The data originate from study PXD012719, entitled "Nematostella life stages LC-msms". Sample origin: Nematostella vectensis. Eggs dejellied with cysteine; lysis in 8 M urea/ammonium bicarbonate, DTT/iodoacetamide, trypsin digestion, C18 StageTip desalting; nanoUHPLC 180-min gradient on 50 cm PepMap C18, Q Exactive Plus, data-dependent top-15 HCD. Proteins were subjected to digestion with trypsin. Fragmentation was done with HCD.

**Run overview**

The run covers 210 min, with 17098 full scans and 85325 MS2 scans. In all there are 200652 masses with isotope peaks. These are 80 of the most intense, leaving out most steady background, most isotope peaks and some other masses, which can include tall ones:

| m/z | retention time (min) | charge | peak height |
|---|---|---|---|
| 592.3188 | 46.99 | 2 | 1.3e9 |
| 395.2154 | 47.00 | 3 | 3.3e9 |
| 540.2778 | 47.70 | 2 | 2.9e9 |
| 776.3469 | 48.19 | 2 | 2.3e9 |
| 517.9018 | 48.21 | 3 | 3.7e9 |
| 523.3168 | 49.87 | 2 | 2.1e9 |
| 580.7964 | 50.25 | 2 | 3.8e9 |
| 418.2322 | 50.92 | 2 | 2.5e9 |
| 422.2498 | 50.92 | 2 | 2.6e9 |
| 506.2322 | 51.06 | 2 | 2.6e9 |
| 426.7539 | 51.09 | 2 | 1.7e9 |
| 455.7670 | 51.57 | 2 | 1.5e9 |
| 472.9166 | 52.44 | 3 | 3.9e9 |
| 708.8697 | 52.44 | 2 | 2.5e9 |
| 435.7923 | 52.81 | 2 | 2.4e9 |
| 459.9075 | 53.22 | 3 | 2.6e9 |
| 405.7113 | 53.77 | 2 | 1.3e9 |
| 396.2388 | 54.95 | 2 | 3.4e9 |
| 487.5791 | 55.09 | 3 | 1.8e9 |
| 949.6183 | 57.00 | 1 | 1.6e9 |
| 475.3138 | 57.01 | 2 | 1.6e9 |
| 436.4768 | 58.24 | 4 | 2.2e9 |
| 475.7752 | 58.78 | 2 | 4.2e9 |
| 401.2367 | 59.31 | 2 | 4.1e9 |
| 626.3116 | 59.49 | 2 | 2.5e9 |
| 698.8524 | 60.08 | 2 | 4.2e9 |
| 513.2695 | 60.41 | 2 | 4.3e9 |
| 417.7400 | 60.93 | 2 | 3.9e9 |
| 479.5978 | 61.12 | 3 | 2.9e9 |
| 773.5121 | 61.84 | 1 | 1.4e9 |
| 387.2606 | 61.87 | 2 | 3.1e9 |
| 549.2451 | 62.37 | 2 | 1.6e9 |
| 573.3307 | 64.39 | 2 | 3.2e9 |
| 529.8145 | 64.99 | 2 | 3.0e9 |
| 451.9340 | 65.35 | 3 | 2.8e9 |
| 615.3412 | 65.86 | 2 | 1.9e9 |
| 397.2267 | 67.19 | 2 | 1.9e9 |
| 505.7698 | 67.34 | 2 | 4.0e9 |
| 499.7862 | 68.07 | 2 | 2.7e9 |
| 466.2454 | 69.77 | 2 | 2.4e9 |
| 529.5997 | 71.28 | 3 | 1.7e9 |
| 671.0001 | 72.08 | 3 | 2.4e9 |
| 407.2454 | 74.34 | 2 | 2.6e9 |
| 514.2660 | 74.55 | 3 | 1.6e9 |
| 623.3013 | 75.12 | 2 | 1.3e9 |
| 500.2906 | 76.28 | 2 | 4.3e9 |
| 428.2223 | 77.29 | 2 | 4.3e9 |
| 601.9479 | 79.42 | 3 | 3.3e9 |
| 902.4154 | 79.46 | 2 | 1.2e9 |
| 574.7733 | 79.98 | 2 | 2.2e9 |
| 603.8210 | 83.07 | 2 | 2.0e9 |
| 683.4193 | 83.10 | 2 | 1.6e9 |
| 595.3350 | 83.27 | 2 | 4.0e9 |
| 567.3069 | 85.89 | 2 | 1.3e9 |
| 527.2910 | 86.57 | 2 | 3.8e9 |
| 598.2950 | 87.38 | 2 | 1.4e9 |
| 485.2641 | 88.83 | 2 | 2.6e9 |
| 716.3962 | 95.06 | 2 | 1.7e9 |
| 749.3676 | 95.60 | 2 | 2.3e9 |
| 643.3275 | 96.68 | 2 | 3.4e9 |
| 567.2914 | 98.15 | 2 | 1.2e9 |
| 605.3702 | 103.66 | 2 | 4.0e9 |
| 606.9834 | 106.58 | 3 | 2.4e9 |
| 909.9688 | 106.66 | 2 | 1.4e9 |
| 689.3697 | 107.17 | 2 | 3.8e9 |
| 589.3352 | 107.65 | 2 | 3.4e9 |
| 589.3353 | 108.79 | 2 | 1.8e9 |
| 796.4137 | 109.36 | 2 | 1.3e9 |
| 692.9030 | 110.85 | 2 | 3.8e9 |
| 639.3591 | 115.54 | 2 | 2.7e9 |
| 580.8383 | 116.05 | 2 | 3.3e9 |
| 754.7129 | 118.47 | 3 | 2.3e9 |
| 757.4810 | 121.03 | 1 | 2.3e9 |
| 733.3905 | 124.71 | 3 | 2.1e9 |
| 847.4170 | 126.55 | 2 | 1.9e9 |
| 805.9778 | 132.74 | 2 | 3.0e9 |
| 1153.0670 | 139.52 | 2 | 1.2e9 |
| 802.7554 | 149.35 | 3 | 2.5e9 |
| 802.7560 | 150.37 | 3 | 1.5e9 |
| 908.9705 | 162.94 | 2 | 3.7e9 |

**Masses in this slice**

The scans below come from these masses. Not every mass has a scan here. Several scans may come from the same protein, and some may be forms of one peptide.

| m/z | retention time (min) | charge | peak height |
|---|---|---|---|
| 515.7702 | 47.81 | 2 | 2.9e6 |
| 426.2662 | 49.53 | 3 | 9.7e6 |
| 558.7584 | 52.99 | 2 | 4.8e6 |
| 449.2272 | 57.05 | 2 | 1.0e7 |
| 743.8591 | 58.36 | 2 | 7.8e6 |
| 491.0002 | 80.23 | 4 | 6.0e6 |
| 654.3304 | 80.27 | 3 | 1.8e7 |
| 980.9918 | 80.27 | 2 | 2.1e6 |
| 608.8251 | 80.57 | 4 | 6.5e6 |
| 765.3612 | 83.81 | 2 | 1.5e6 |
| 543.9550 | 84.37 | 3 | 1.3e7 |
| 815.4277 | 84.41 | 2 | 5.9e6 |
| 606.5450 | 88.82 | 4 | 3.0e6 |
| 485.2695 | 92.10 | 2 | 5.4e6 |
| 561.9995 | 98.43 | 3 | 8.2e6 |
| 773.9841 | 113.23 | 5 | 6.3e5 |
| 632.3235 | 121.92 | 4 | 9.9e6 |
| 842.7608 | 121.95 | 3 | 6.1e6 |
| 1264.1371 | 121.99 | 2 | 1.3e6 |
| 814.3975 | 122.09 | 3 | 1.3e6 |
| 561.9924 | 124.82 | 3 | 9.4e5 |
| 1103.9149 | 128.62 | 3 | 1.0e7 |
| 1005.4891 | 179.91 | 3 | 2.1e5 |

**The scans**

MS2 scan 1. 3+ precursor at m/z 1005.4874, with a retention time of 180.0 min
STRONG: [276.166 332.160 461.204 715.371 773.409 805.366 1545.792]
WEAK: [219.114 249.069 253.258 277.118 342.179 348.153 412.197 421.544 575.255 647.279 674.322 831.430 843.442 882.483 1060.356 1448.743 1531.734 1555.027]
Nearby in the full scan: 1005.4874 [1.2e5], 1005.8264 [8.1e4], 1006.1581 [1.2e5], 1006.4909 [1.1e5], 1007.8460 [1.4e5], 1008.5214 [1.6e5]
Marked peaks: 219.114 = internal-AF, 276.166 = y2, 277.118 = internal-FE, 332.160 = b3, 342.179 = internal-FPP, 348.153 = internal-AFE, 412.197 = internal-PWQ, 461.204 = b4, 647.279 = b5, 715.371 = y6, 773.409 = y13 2+, 843.442 = y7, 1448.743 = y12, 1545.792 = y13
Ranked matches:
  [+42.0106]-AAFEWPWQYTFPPFFTLQPNLDTR | 90%
Source protein: Vacuolar protein-sorting-associated protein 25 (NEMVEDRAFT_v1g161954, A7RRM9)

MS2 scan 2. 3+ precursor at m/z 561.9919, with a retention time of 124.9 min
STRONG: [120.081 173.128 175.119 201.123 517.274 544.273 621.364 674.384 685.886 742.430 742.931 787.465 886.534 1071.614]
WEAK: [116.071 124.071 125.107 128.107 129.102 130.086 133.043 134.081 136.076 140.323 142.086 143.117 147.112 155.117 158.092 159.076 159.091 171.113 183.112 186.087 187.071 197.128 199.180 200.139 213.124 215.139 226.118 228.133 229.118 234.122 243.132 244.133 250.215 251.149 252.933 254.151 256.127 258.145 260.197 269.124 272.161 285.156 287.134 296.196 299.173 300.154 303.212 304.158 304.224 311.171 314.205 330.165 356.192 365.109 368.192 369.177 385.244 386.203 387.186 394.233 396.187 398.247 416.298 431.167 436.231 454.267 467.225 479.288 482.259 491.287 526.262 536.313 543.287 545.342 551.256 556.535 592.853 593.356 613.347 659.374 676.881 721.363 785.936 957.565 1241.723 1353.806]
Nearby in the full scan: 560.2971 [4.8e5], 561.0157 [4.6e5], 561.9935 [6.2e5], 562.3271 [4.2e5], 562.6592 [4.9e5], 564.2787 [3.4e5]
Marked peaks: 129.102 = y1-H2O, 130.086 = y1-NH3, 143.117 = internal-GI-CO, 147.112 = y1, 158.092 = internal-NA-CO, 159.076 = internal-EG-CO, 171.113 = internal-GI, 173.128 = a2, 183.112 = b2-H2O, 186.087 = internal-NA, 187.071 = internal-EG, 200.139 = y3-NH3 2+, 201.123 = b2, 215.139 = internal-LE-CO, 228.133 = internal-IN, 243.132 = internal-LE, 285.156 = internal-GIN, 296.196 = b3-H2O, 299.173 = internal-INA, 300.154 = internal-LEG, 303.212 = y2, 314.205 = b3, 330.165 = internal-SLE, 356.192 = internal-GINA, 387.186 = internal-SLEG, 394.233 = y6 2+, 416.298 = y3, 479.288 = y8 2+, 482.259 = b5-H2O, 536.313 = y9 2+, 545.342 = y4, 592.853 = y10 2+, 593.356 = y10 2+ M+1, 613.347 = b6, 621.364 = y11 2+, 674.384 = y5, 676.881 = y12-H2O 2+, 685.886 = y12 2+, 742.430 = y13 2+, 742.931 = y13 2+ M+1, 785.936 = y14 2+, 787.465 = y6, 886.534 = y7, 957.565 = y8, 1071.614 = y9, 1241.723 = y11
Ranked matches:
  LSLEGINAVLEELRK | 99%
Source protein: Vacuolar protein-sorting-associated protein 25 (NEMVEDRAFT_v1g161954, A7RRM9)

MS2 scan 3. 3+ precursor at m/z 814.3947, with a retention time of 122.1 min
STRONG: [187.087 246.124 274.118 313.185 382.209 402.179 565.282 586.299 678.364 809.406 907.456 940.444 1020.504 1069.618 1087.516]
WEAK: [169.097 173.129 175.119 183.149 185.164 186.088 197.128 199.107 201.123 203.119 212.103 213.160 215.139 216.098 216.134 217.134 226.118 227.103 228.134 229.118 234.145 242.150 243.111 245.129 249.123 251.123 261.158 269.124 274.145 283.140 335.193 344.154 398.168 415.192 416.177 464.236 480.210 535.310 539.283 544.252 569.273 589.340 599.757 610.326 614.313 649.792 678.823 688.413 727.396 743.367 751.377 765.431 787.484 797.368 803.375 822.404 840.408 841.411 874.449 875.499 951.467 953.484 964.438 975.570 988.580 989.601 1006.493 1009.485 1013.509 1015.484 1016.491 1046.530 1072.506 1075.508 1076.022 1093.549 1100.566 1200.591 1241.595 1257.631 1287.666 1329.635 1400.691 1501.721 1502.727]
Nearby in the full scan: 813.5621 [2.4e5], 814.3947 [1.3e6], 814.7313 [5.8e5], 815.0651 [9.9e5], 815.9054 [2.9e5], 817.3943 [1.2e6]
Marked peaks: 197.128 = internal-IT-H2O, 199.107 = internal-PE-CO, 215.139 = internal-IT, 216.134 = y2-H2O, 226.118 = internal-QP, 227.103 = internal-PE, 234.145 = y2, 246.124 = a2, 261.158 = internal-LF, 274.118 = b2, 283.140 = y5 2+, 313.185 = internal-PSK, 335.193 = y3, 402.179 = b3, 464.236 = y4, 539.283 = internal-PEPSK, 544.252 = y9 2+, 565.282 = y5, 614.313 = internal-PSKTAE, 678.364 = y6, 751.377 = b13 2+, 809.406 = y7, 907.456 = y16 2+, 940.444 = b8, 1020.504 = y18 2+, 1075.508 = y19-H2O 2+, 1076.022 = y19-NH3 2+, 1087.516 = y9, 1200.591 = y10, 1241.595 = b11, 1329.635 = y11, 1400.691 = y12, 1501.721 = b13, 1502.727 = b13 M+1
Ranked matches:
  SWQPEPSKTAELFMMITETSK | 99%
Source protein: RING-type E3 ubiquitin transferase (NEMVEDRAFT_v1g244505, A7SDG7)

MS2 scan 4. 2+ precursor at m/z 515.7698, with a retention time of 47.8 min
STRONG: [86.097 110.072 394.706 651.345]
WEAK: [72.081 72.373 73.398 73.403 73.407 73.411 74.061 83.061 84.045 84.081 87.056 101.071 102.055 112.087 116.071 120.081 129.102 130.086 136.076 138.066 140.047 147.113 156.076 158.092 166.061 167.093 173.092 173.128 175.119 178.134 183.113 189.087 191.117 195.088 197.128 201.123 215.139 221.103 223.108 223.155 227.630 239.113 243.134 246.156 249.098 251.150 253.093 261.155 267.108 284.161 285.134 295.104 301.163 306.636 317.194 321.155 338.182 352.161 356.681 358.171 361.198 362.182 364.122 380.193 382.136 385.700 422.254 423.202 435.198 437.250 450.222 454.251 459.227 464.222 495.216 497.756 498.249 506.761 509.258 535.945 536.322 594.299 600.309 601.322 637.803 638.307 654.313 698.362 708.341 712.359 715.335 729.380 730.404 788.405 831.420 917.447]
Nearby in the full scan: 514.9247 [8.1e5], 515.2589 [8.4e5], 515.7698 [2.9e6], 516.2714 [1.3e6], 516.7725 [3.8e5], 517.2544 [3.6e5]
Marked peaks: 72.081 = immonium V, 84.045 = immonium E-H2O, 86.097 = immonium L/I, 102.055 = immonium E, 110.072 = immonium H, 112.087 = immonium R-NH3, 136.076 = immonium Y, 158.092 = y1-NH3, 175.119 = y1, 215.139 = a2, 239.113 = internal-EH-CO, 243.134 = b2, 249.098 = internal-EH-H2O, 253.093 = internal-HD, 267.108 = internal-EH, 321.155 = y2-NH3, 338.182 = y2, 352.161 = internal-HDV, 362.182 = b3-H2O, 380.193 = b3, 382.136 = internal-EHD, 385.700 = y6-H2O 2+, 394.706 = y6 2+, 437.250 = y3, 450.222 = y7-H2O 2+, 459.227 = y7 2+, 495.216 = b4, 506.761 = precursor-H2O 2+, 536.322 = y4, 651.345 = y5, 788.405 = y6, 917.447 = y7
Ranked matches:
  IEHDVVYR | 99%
Source protein: RING-type E3 ubiquitin transferase (NEMVEDRAFT_v1g244505, A7SDG7)

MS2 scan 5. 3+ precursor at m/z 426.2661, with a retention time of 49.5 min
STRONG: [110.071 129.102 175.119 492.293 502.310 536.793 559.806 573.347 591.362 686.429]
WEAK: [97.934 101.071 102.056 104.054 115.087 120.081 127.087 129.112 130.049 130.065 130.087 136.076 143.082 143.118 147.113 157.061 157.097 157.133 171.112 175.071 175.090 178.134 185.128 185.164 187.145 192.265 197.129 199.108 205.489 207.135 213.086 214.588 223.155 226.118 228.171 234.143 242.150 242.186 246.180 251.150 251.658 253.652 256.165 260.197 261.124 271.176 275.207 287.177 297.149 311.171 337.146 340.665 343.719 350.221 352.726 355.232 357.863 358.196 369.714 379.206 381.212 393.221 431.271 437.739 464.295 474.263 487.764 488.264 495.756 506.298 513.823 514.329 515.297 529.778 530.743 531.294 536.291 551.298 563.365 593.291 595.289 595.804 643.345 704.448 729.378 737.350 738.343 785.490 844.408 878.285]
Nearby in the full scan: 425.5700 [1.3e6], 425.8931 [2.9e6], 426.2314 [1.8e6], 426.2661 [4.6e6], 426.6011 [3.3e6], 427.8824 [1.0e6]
Marked peaks: 101.071 = immonium Q, 110.071 = immonium H, 115.087 = internal-AA-CO, 129.112 = immonium R, 143.082 = internal-AA, 143.118 = internal-AV-CO, 157.133 = internal-IA-CO, 171.112 = internal-AV, 175.119 = y1, 185.128 = internal-IA, 223.155 = a2, 242.150 = internal-AAV, 251.150 = b2, 251.658 = y4 2+, 256.165 = internal-IAA, 287.177 = y5 2+, 343.719 = y6 2+, 352.726 = b7 2+, 355.232 = internal-IAAV, 393.221 = b4, 431.271 = y3, 464.295 = a5, 492.293 = b5, 502.310 = y4, 513.823 = y10 2+, 563.365 = a6, 573.347 = y5, 591.362 = b6, 686.429 = y6, 704.448 = b7, 785.490 = y7
Ranked matches:
  HIAAVVLAAQKR | 99%
Source protein: RING-type E3 ubiquitin transferase (NEMVEDRAFT_v1g244505, A7SDG7)

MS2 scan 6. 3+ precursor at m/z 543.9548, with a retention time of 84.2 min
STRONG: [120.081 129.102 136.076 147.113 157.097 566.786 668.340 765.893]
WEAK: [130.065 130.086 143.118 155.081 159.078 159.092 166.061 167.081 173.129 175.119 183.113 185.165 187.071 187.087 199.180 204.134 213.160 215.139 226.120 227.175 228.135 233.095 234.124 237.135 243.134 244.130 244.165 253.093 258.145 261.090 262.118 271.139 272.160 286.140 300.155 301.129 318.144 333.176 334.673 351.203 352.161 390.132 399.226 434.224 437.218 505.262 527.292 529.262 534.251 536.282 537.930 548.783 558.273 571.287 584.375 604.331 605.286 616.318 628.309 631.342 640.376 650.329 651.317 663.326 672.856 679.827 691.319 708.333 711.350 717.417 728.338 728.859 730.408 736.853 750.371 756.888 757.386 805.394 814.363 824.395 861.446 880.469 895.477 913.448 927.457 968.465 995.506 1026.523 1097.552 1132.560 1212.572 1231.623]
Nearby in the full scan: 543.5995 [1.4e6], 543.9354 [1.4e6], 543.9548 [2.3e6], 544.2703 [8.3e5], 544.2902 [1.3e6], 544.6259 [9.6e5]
Marked peaks: 129.102 = a2, 130.086 = y1-NH3, 136.076 = immonium Y, 147.113 = y1, 157.097 = b2, 159.078 = internal-TG, 185.165 = internal-LV-CO, 187.071 = internal-GE, 213.160 = internal-LV, 215.139 = internal-EL-CO, 237.135 = internal-VH, 243.134 = internal-EL, 244.130 = y5-H2O 2+, 253.093 = internal-HD, 258.145 = a3, 272.160 = internal-VAT, 286.140 = b3, 300.155 = internal-GEL, 333.176 = y3, 352.161 = internal-VHD, 399.226 = b4, 434.224 = y4, 505.262 = y5, 558.273 = y10-NH3 2+, 566.786 = y10 2+, 604.331 = y6, 616.318 = y11 2+, 672.856 = y12 2+, 717.417 = y7, 728.859 = y13-NH3 2+, 750.371 = b7, 756.888 = y14-H2O 2+, 757.386 = y14-NH3 2+, 765.893 = y14 2+, 880.469 = y8, 913.448 = b8, 995.506 = y9, 1026.523 = b9, 1132.560 = y10, 1231.623 = y11
Ranked matches:
  VGELVHDYLVATGEK | 99%
Source protein: RING-type E3 ubiquitin transferase (NEMVEDRAFT_v1g244505, A7SDG7)

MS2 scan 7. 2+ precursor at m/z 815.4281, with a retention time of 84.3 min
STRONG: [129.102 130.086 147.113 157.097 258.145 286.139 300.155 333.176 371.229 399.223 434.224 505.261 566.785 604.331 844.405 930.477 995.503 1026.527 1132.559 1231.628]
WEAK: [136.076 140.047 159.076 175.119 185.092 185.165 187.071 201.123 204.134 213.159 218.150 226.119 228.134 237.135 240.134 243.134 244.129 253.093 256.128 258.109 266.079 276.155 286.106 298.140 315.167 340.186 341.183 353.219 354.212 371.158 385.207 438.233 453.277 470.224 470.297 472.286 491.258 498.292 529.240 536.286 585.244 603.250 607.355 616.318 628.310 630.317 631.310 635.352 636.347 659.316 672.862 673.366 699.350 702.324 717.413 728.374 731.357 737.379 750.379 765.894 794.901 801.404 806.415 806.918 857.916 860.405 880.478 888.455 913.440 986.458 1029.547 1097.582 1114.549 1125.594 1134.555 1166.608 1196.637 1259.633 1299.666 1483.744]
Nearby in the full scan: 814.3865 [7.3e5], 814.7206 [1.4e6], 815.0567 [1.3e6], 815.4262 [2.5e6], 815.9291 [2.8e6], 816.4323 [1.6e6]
Same neutral mass as scan 6, at another charge and at about the same time. The peaks in common include that scan's y8, y9, y10, y10 2+, y11, y11 2+, y12 2+ and y14 2+.
Marked peaks: 129.102 = a2, 130.086 = y1-NH3, 136.076 = immonium Y, 147.113 = y1, 157.097 = b2, 159.076 = internal-TG, 185.165 = internal-LV-CO, 187.071 = internal-GE, 213.159 = internal-LV, 237.135 = internal-VH, 243.134 = internal-EL, 253.093 = internal-HD, 258.145 = a3, 276.155 = y2, 286.139 = b3, 300.155 = internal-GEL, 315.167 = y3-H2O, 333.176 = y3, 371.229 = a4, 399.223 = b4, 434.224 = y4, 470.297 = a5, 498.292 = b5, 505.261 = y5, 529.240 = internal-HDYL, 566.785 = y10 2+, 604.331 = y6, 607.355 = a6, 616.318 = y11 2+, 635.352 = b6, 672.862 = y12 2+, 673.366 = y12 2+ M+1, 717.413 = y7, 728.374 = y13-H2O 2+, 737.379 = y13 2+, 750.379 = b7, 765.894 = y14 2+, 806.415 = precursor-H2O 2+, 806.918 = precursor-NH3 2+, 880.478 = y8, 913.440 = b8, 995.503 = y9, 1026.527 = b9, 1114.549 = y10-H2O, 1125.594 = b10, 1132.559 = y10, 1196.637 = b11, 1231.628 = y11, 1483.744 = b14
Ranked matches:
  VGELVHDYLVATGEK | 99%
Source protein: RING-type E3 ubiquitin transferase (NEMVEDRAFT_v1g244505, A7SDG7)

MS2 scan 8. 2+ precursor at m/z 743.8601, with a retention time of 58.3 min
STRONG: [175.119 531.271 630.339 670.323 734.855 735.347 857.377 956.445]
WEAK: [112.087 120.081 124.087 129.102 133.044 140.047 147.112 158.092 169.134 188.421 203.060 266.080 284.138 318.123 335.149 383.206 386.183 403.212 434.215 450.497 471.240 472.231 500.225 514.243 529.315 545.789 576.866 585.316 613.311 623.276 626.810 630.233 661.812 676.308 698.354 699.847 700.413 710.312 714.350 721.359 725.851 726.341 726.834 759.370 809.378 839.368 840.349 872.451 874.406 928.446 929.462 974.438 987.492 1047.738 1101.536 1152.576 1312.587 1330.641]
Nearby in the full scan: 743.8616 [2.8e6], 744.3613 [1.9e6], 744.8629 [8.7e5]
Marked peaks: -
Ranked matches: none found

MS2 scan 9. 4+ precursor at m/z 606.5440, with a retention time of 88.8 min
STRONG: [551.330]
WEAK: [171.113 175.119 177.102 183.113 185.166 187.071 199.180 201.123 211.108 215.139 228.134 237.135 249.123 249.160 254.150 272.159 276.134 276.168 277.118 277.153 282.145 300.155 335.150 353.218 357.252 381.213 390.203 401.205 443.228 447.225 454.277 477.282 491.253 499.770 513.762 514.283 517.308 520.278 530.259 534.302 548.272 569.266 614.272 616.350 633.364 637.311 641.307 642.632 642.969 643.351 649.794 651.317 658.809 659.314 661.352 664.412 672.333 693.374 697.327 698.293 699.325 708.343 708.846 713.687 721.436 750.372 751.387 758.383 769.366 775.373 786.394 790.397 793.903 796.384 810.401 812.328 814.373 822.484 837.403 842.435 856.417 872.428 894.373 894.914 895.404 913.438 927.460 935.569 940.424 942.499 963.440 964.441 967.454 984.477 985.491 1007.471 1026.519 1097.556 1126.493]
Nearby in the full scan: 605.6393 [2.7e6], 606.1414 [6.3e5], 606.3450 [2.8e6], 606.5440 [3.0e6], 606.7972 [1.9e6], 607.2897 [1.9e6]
Against scan 6, this peptide measures about 793.30 Da heavier. The peaks in common include that scan's b7, b8 and b9. Moved by the same mass, divided by the ion's charge: scan 6's y1 to 940.424 (y7 here), y3 to 1126.493 (y9 here), y10 2+ to 963.440 (y16 2+ here).
Marked peaks: 175.119 = y1, 335.150 = y2, 381.213 = b4-H2O, 513.762 = b9 2+, 614.272 = y10 2+, 642.632 = y16 3+, 642.969 = y16 3+ M+1, 649.794 = y11 2+, 698.293 = y5, 699.325 = y12 2+, 750.372 = b7, 775.373 = y20 3+, 812.328 = y6, 837.403 = y14 2+, 894.914 = y15 2+, 913.438 = b8, 940.424 = y7, 963.440 = y16 2+, 1026.519 = b9, 1126.493 = y9
Ranked matches:
  VGELVHDYLVATGEKNTFDC[+57.0215]R | 90%
Source protein: RING-type E3 ubiquitin transferase (NEMVEDRAFT_v1g244505, A7SDG7)

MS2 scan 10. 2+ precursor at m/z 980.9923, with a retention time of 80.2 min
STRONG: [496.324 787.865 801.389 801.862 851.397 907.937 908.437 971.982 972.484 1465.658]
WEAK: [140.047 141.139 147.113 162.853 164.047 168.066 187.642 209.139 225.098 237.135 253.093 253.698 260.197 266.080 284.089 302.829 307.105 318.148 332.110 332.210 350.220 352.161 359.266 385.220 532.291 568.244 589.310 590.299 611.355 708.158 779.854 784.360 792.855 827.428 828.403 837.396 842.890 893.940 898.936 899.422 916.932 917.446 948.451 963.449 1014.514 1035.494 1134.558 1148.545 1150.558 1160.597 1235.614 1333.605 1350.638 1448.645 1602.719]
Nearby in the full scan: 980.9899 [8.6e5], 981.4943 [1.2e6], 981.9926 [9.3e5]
Marked peaks: 147.113 = y1, 209.139 = internal-HV-CO, 225.098 = internal-DH-CO, 237.135 = internal-HV, 253.093 = internal-DH, 260.197 = y2, 332.110 = internal-TDD, 350.220 = internal-HVI, 352.161 = internal-DHV, 359.266 = y3, 385.220 = b3, 496.324 = y4, 532.291 = b4, 589.310 = b5, 611.355 = y5, 784.360 = b7-NH3, 792.855 = b14-H2O 2+, 801.389 = b7, 801.862 = b14 2+, 827.428 = y7, 842.890 = b15-NH3 2+, 851.397 = b15 2+, 893.940 = y16-H2O 2+, 898.936 = b16-H2O 2+, 899.422 = b16-NH3 2+, 907.937 = b16 2+, 908.437 = b16 2+ M+1, 948.451 = b8, 971.982 = precursor-H2O 2+, 972.484 = precursor-NH3 2+, 1035.494 = b9, 1134.558 = b10, 1160.597 = y10, 1235.614 = b11, 1333.605 = b12-NH3, 1350.638 = b12, 1448.645 = b13-NH3, 1465.658 = b13, 1602.719 = b14
Ranked matches:
  RVEFGPDFSVTDDHVIK | 99%
Source protein: RING-type E3 ubiquitin transferase (NEMVEDRAFT_v1g244505, A7SDG7)

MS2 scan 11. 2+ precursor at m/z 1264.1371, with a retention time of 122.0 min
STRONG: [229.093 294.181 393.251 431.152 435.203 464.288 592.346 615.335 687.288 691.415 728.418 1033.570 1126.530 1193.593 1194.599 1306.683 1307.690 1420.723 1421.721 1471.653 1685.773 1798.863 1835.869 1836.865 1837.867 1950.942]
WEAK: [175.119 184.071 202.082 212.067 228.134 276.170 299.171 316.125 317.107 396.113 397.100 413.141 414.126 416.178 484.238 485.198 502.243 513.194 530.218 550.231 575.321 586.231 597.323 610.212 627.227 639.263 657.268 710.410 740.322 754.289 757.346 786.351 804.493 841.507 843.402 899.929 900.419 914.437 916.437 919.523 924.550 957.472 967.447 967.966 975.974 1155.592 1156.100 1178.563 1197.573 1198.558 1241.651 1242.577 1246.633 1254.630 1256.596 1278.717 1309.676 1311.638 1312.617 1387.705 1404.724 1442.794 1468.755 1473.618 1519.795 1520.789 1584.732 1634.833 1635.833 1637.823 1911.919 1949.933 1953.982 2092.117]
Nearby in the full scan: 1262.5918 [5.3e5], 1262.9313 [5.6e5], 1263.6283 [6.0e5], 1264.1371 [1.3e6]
Marked peaks: 175.119 = y1, 435.203 = y3, 484.238 = b5-H2O, 502.243 = b5, 550.231 = y4, 597.323 = b6-H2O, 615.335 = b6, 687.288 = y5, 710.410 = b7-H2O, 728.418 = b7, 786.351 = y6, 841.507 = b8, 843.402 = y14 2+, 899.929 = y15 2+, 914.437 = y7, 924.550 = b9-H2O, 1126.530 = y9, 1155.592 = y20 2+, 1156.100 = y20 2+ M+1, 1197.573 = y10, 1254.630 = precursor-H2O 2+, 1471.653 = y12, 1584.732 = y13, 1685.773 = y14, 1798.863 = y15, 1911.919 = y16
Ranked matches:
  TDLTALILTLC[+57.0215]NAPDKVHDMER selected as M+1 | 99%
Source protein: RING-type E3 ubiquitin transferase (NEMVEDRAFT_v1g244505, A7SDG7)

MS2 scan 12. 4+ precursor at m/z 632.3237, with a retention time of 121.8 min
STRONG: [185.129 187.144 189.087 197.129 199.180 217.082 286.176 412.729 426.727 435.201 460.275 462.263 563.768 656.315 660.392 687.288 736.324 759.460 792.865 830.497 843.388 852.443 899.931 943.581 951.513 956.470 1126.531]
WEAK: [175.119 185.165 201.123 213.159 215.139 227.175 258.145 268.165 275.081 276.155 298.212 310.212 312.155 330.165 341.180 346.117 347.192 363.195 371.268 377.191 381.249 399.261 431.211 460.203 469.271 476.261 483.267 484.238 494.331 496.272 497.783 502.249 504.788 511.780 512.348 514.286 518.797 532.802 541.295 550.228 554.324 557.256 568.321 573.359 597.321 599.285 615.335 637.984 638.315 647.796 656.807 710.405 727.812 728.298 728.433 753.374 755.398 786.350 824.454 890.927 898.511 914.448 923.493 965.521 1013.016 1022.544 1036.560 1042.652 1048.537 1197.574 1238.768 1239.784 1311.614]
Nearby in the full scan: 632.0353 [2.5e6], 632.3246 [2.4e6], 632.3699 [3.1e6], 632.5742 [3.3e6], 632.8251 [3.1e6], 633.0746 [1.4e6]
Marked peaks: 175.119 = y1, 189.087 = a2, 217.082 = b2, 268.165 = internal-LTA-H2O, 286.176 = internal-LTA, 298.212 = internal-ALI, 312.155 = b3-H2O, 330.165 = b3, 341.180 = internal-PDK, 346.117 = internal-C[+57.0215]NA, 399.261 = internal-LTAL, 431.211 = b4, 435.201 = y3, 484.238 = b5-H2O, 502.249 = b5, 550.228 = y4, 563.768 = y9 2+, 597.321 = b6-H2O, 599.285 = y10 2+, 615.335 = b6, 637.984 = y16 3+, 638.315 = y16 3+ M+1, 647.796 = y11-NH3 2+, 656.315 = y11 2+, 687.288 = y5, 710.405 = b7-H2O, 727.812 = y12-NH3 2+, 736.324 = y12 2+, 786.350 = y6, 792.865 = y13 2+, 843.388 = y14 2+, 890.927 = y15-H2O 2+, 899.931 = y15 2+, 914.448 = y7, 956.470 = y16 2+, 1013.016 = y17 2+, 1048.537 = y18 2+, 1126.531 = y9, 1197.574 = y10, 1311.614 = y11
Ranked matches:
  TDLTALILTLC[+57.0215]NAPDKVHDMER | 99%
Source protein: RING-type E3 ubiquitin transferase (NEMVEDRAFT_v1g244505, A7SDG7)

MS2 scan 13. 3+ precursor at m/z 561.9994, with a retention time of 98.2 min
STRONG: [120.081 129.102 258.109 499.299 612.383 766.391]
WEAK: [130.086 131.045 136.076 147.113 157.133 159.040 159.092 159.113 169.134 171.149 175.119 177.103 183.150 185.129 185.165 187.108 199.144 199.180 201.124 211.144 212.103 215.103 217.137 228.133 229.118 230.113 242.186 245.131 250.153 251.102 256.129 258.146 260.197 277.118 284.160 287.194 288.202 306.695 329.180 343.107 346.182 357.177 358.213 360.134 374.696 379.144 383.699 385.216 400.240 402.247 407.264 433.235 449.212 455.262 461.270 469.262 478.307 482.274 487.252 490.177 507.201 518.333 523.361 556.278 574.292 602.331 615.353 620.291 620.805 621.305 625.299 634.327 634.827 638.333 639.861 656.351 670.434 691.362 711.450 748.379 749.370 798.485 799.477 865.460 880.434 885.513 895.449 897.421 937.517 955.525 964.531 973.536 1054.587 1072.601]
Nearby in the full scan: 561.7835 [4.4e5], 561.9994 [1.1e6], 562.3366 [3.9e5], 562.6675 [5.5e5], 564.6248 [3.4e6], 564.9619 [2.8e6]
Marked peaks: 120.081 = immonium F, 157.133 = a2, 175.119 = y1, 185.129 = b2, 250.153 = y4 2+, 288.202 = y2, 306.695 = y5 2+, 358.213 = internal-PLF, 385.216 = y3-NH3, 400.240 = b7 2+, 402.247 = y3, 482.274 = y4-NH3, 487.252 = internal-PLFE, 499.299 = y4, 523.361 = b5, 612.383 = y5, 670.434 = b6, 711.450 = y6, 798.485 = y7, 799.477 = b7, 885.513 = y8, 955.525 = b9-H2O, 973.536 = b9, 1054.587 = b10-H2O, 1072.601 = b10
Ranked matches:
  ALKPLFESSVLPNLR | 99%
Source protein: RING-type E3 ubiquitin transferase (NEMVEDRAFT_v1g244505, A7SDG7)

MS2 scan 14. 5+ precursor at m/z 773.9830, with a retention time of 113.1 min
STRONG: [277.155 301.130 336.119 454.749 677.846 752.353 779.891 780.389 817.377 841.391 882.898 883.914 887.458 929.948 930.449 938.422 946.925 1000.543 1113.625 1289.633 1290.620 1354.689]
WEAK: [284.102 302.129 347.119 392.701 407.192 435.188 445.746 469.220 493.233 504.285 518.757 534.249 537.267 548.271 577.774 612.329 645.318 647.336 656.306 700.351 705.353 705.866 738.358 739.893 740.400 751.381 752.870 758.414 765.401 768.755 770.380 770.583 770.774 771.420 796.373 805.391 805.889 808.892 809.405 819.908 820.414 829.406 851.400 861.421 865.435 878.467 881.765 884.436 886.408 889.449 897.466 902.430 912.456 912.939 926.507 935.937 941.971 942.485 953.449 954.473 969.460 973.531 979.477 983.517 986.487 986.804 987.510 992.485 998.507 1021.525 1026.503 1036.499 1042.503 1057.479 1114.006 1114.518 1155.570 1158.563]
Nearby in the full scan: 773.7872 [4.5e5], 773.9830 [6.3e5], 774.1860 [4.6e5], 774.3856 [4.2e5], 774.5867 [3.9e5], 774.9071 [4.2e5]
Marked peaks: 392.701 = y7 2+, 445.746 = b8-H2O 2+, 454.749 = b8 2+, 504.285 = b9 2+, 534.249 = y5, 612.329 = b11 2+, 647.336 = y6, 705.353 = b13 2+, 739.893 = y13 2+, 740.400 = y13 2+ M+1, 770.380 = precursor-NH3 5+, 770.583 = precursor-NH3 5+ M+1, 796.373 = b21 3+, 819.908 = y14 2+, 820.414 = y14 2+ M+1, 886.408 = b16 2+, 897.466 = y8, 935.937 = b17 2+, 953.449 = y25 3+, 992.485 = b18 2+, 1155.570 = y10, 1290.620 = b23-NH3 2+
Ranked matches:
  LRLESATHVTDEGMC[+57.0215]AVIDKC[+57.0215]PLLEELHITGNDK selected as M+1 | 90%
Source protein: RING-type E3 ubiquitin transferase (NEMVEDRAFT_v1g244505, A7SDG7)

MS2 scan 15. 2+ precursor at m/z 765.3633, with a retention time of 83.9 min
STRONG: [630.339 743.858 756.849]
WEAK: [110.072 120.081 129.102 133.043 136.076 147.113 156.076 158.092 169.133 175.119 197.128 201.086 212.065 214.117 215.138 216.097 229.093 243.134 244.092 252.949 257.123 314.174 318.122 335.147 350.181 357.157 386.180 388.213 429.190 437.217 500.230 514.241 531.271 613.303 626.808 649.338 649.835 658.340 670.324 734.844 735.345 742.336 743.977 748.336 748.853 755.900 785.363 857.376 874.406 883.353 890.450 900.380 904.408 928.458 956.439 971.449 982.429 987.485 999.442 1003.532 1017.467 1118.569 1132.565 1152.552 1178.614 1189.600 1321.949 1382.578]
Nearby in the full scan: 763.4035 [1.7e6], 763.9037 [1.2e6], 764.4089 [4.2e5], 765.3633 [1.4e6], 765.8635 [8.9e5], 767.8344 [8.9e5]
Marked peaks: 110.072 = immonium H, 120.081 = immonium F, 133.043 = immonium C(cam), 158.092 = y1-NH3, 169.133 = internal-VP-CO, 175.119 = y1, 197.128 = internal-VP, 215.138 = internal-LE-CO, 243.134 = internal-LE, 318.122 = y2-NH3, 335.147 = y2, 357.157 = internal-PVC[+57.0215], 429.190 = b3, 500.230 = b8 2+, 514.241 = y4-NH3, 531.271 = y4, 613.303 = y5-NH3, 630.339 = y5, 756.849 = precursor-NH3 2+, 785.363 = b6, 857.376 = y7-NH3, 874.406 = y7, 883.353 = b7-NH3, 900.380 = b7, 982.429 = b8-NH3, 987.485 = y8, 999.442 = b8
Ranked matches:
  FSH[+57.0215]NLEDVPVC[+57.0215]R | 40%
  [+57.0215]-FSHNLEDVPVC[+57.0215]R | 30%
  something unlisted | 30%
Positional isomers that this scan does not fully resolve.
Source protein: RING-type E3 ubiquitin transferase (NEMVEDRAFT_v1g244505, A7SDG7), if the peptide is right

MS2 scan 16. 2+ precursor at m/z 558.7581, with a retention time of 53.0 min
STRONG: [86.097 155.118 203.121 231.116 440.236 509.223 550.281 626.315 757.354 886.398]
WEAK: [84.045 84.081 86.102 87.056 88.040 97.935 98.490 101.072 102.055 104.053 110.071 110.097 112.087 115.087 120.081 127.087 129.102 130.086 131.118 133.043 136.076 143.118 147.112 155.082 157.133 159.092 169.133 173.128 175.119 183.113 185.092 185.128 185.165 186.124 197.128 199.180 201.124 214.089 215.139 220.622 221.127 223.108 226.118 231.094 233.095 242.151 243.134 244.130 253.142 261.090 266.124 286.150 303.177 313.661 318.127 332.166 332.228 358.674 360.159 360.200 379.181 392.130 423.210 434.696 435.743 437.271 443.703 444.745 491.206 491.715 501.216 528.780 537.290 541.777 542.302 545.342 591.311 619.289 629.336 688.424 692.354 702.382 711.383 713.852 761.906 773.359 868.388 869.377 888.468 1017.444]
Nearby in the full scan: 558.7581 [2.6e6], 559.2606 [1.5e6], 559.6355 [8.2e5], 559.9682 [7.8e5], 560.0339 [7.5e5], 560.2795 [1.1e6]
Marked peaks: 84.045 = immonium E-H2O, 101.072 = immonium Q, 102.055 = immonium E, 104.053 = immonium M, 110.071 = immonium H, 112.087 = immonium R-NH3, 159.092 = immonium W, 175.119 = y1, 203.121 = a2, 231.116 = b2, 233.095 = internal-ME-CO, 261.090 = internal-ME, 266.124 = internal-HQ, 286.150 = y2-NH3, 303.177 = y2, 313.661 = y4 2+, 318.127 = internal-MW, 332.166 = a3, 360.159 = b3, 379.181 = y5 2+, 392.130 = internal-MEM, 423.210 = y3-NH3, 434.696 = y6-H2O 2+, 440.236 = y3, 443.703 = y6 2+, 509.223 = y7 2+, 626.315 = y4, 757.354 = y5, 868.388 = y6-H2O, 869.377 = y6-NH3, 886.398 = y6, 1017.444 = y7
Ranked matches:
  VMEMWHQR | 99%
Source protein: RING-type E3 ubiquitin transferase (NEMVEDRAFT_v1g244505, A7SDG7)

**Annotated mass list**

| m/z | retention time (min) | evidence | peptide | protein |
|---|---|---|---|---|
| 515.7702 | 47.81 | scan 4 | IEHDVVYR | RING-type E3 ubiquitin transferase (A7SDG7) |
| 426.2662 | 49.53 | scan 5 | HIAAVVLAAQKR | RING-type E3 ubiquitin transferase (A7SDG7) |
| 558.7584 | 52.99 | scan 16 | VMEMWHQR | RING-type E3 ubiquitin transferase (A7SDG7) |
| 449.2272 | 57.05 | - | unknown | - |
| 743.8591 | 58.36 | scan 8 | unknown | - |
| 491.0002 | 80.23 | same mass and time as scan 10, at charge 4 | RVEFGPDFSVTDDHVIK | RING-type E3 ubiquitin transferase (A7SDG7) |
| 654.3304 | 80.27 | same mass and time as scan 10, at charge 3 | RVEFGPDFSVTDDHVIK | RING-type E3 ubiquitin transferase (A7SDG7) |
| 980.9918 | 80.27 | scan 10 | RVEFGPDFSVTDDHVIK | RING-type E3 ubiquitin transferase (A7SDG7) |
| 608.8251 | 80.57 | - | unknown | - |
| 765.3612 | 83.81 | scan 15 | FSH[+57.0215]NLEDVPVC[+57.0215]R (only a guess) | RING-type E3 ubiquitin transferase (A7SDG7), if the peptide is right |
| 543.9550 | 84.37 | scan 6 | VGELVHDYLVATGEK | RING-type E3 ubiquitin transferase (A7SDG7) |
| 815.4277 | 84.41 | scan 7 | VGELVHDYLVATGEK | RING-type E3 ubiquitin transferase (A7SDG7) |
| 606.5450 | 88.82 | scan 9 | VGELVHDYLVATGEKNTFDC[+57.0215]R | RING-type E3 ubiquitin transferase (A7SDG7) |
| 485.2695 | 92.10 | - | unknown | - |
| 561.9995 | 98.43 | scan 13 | ALKPLFESSVLPNLR | RING-type E3 ubiquitin transferase (A7SDG7) |
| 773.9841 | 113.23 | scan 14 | LRLESATHVTDEGMC[+57.0215]AVIDKC[+57.0215]PLLEELHITGNDK selected as M+1 | RING-type E3 ubiquitin transferase (A7SDG7) |
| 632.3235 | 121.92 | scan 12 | TDLTALILTLC[+57.0215]NAPDKVHDMER | RING-type E3 ubiquitin transferase (A7SDG7) |
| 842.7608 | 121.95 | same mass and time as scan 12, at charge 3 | TDLTALILTLC[+57.0215]NAPDKVHDMER | RING-type E3 ubiquitin transferase (A7SDG7) |
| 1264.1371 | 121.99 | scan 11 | TDLTALILTLC[+57.0215]NAPDKVHDMER selected as M+1 | RING-type E3 ubiquitin transferase (A7SDG7) |
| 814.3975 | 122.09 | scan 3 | SWQPEPSKTAELFMMITETSK | RING-type E3 ubiquitin transferase (A7SDG7) |
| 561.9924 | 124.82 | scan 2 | LSLEGINAVLEELRK | Vacuolar protein-sorting-associated protein 25 (A7RRM9) |
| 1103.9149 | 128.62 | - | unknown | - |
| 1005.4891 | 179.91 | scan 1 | [+42.0106]-AAFEWPWQYTFPPFFTLQPNLDTR | Vacuolar protein-sorting-associated protein 25 (A7RRM9) |

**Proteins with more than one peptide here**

- Scans 1 and 2: 2 peptides of Vacuolar protein-sorting-associated protein 25 (NEMVEDRAFT_v1g161954, A7RRM9). These scans cover residues 2-25 and 68-82 of its 181 residues.
- Scans 3, 4, 5, 6, 7, 9, 10, 11, 12, 13, 14 and 16: 10 peptides of RING-type E3 ubiquitin transferase (NEMVEDRAFT_v1g244505, A7SDG7). These scans cover residues 130-137, 233-287, 330-350, 582-598, 641-674, 683-697 and 707-714 of its 752 residues. Scan 15 may belong here too.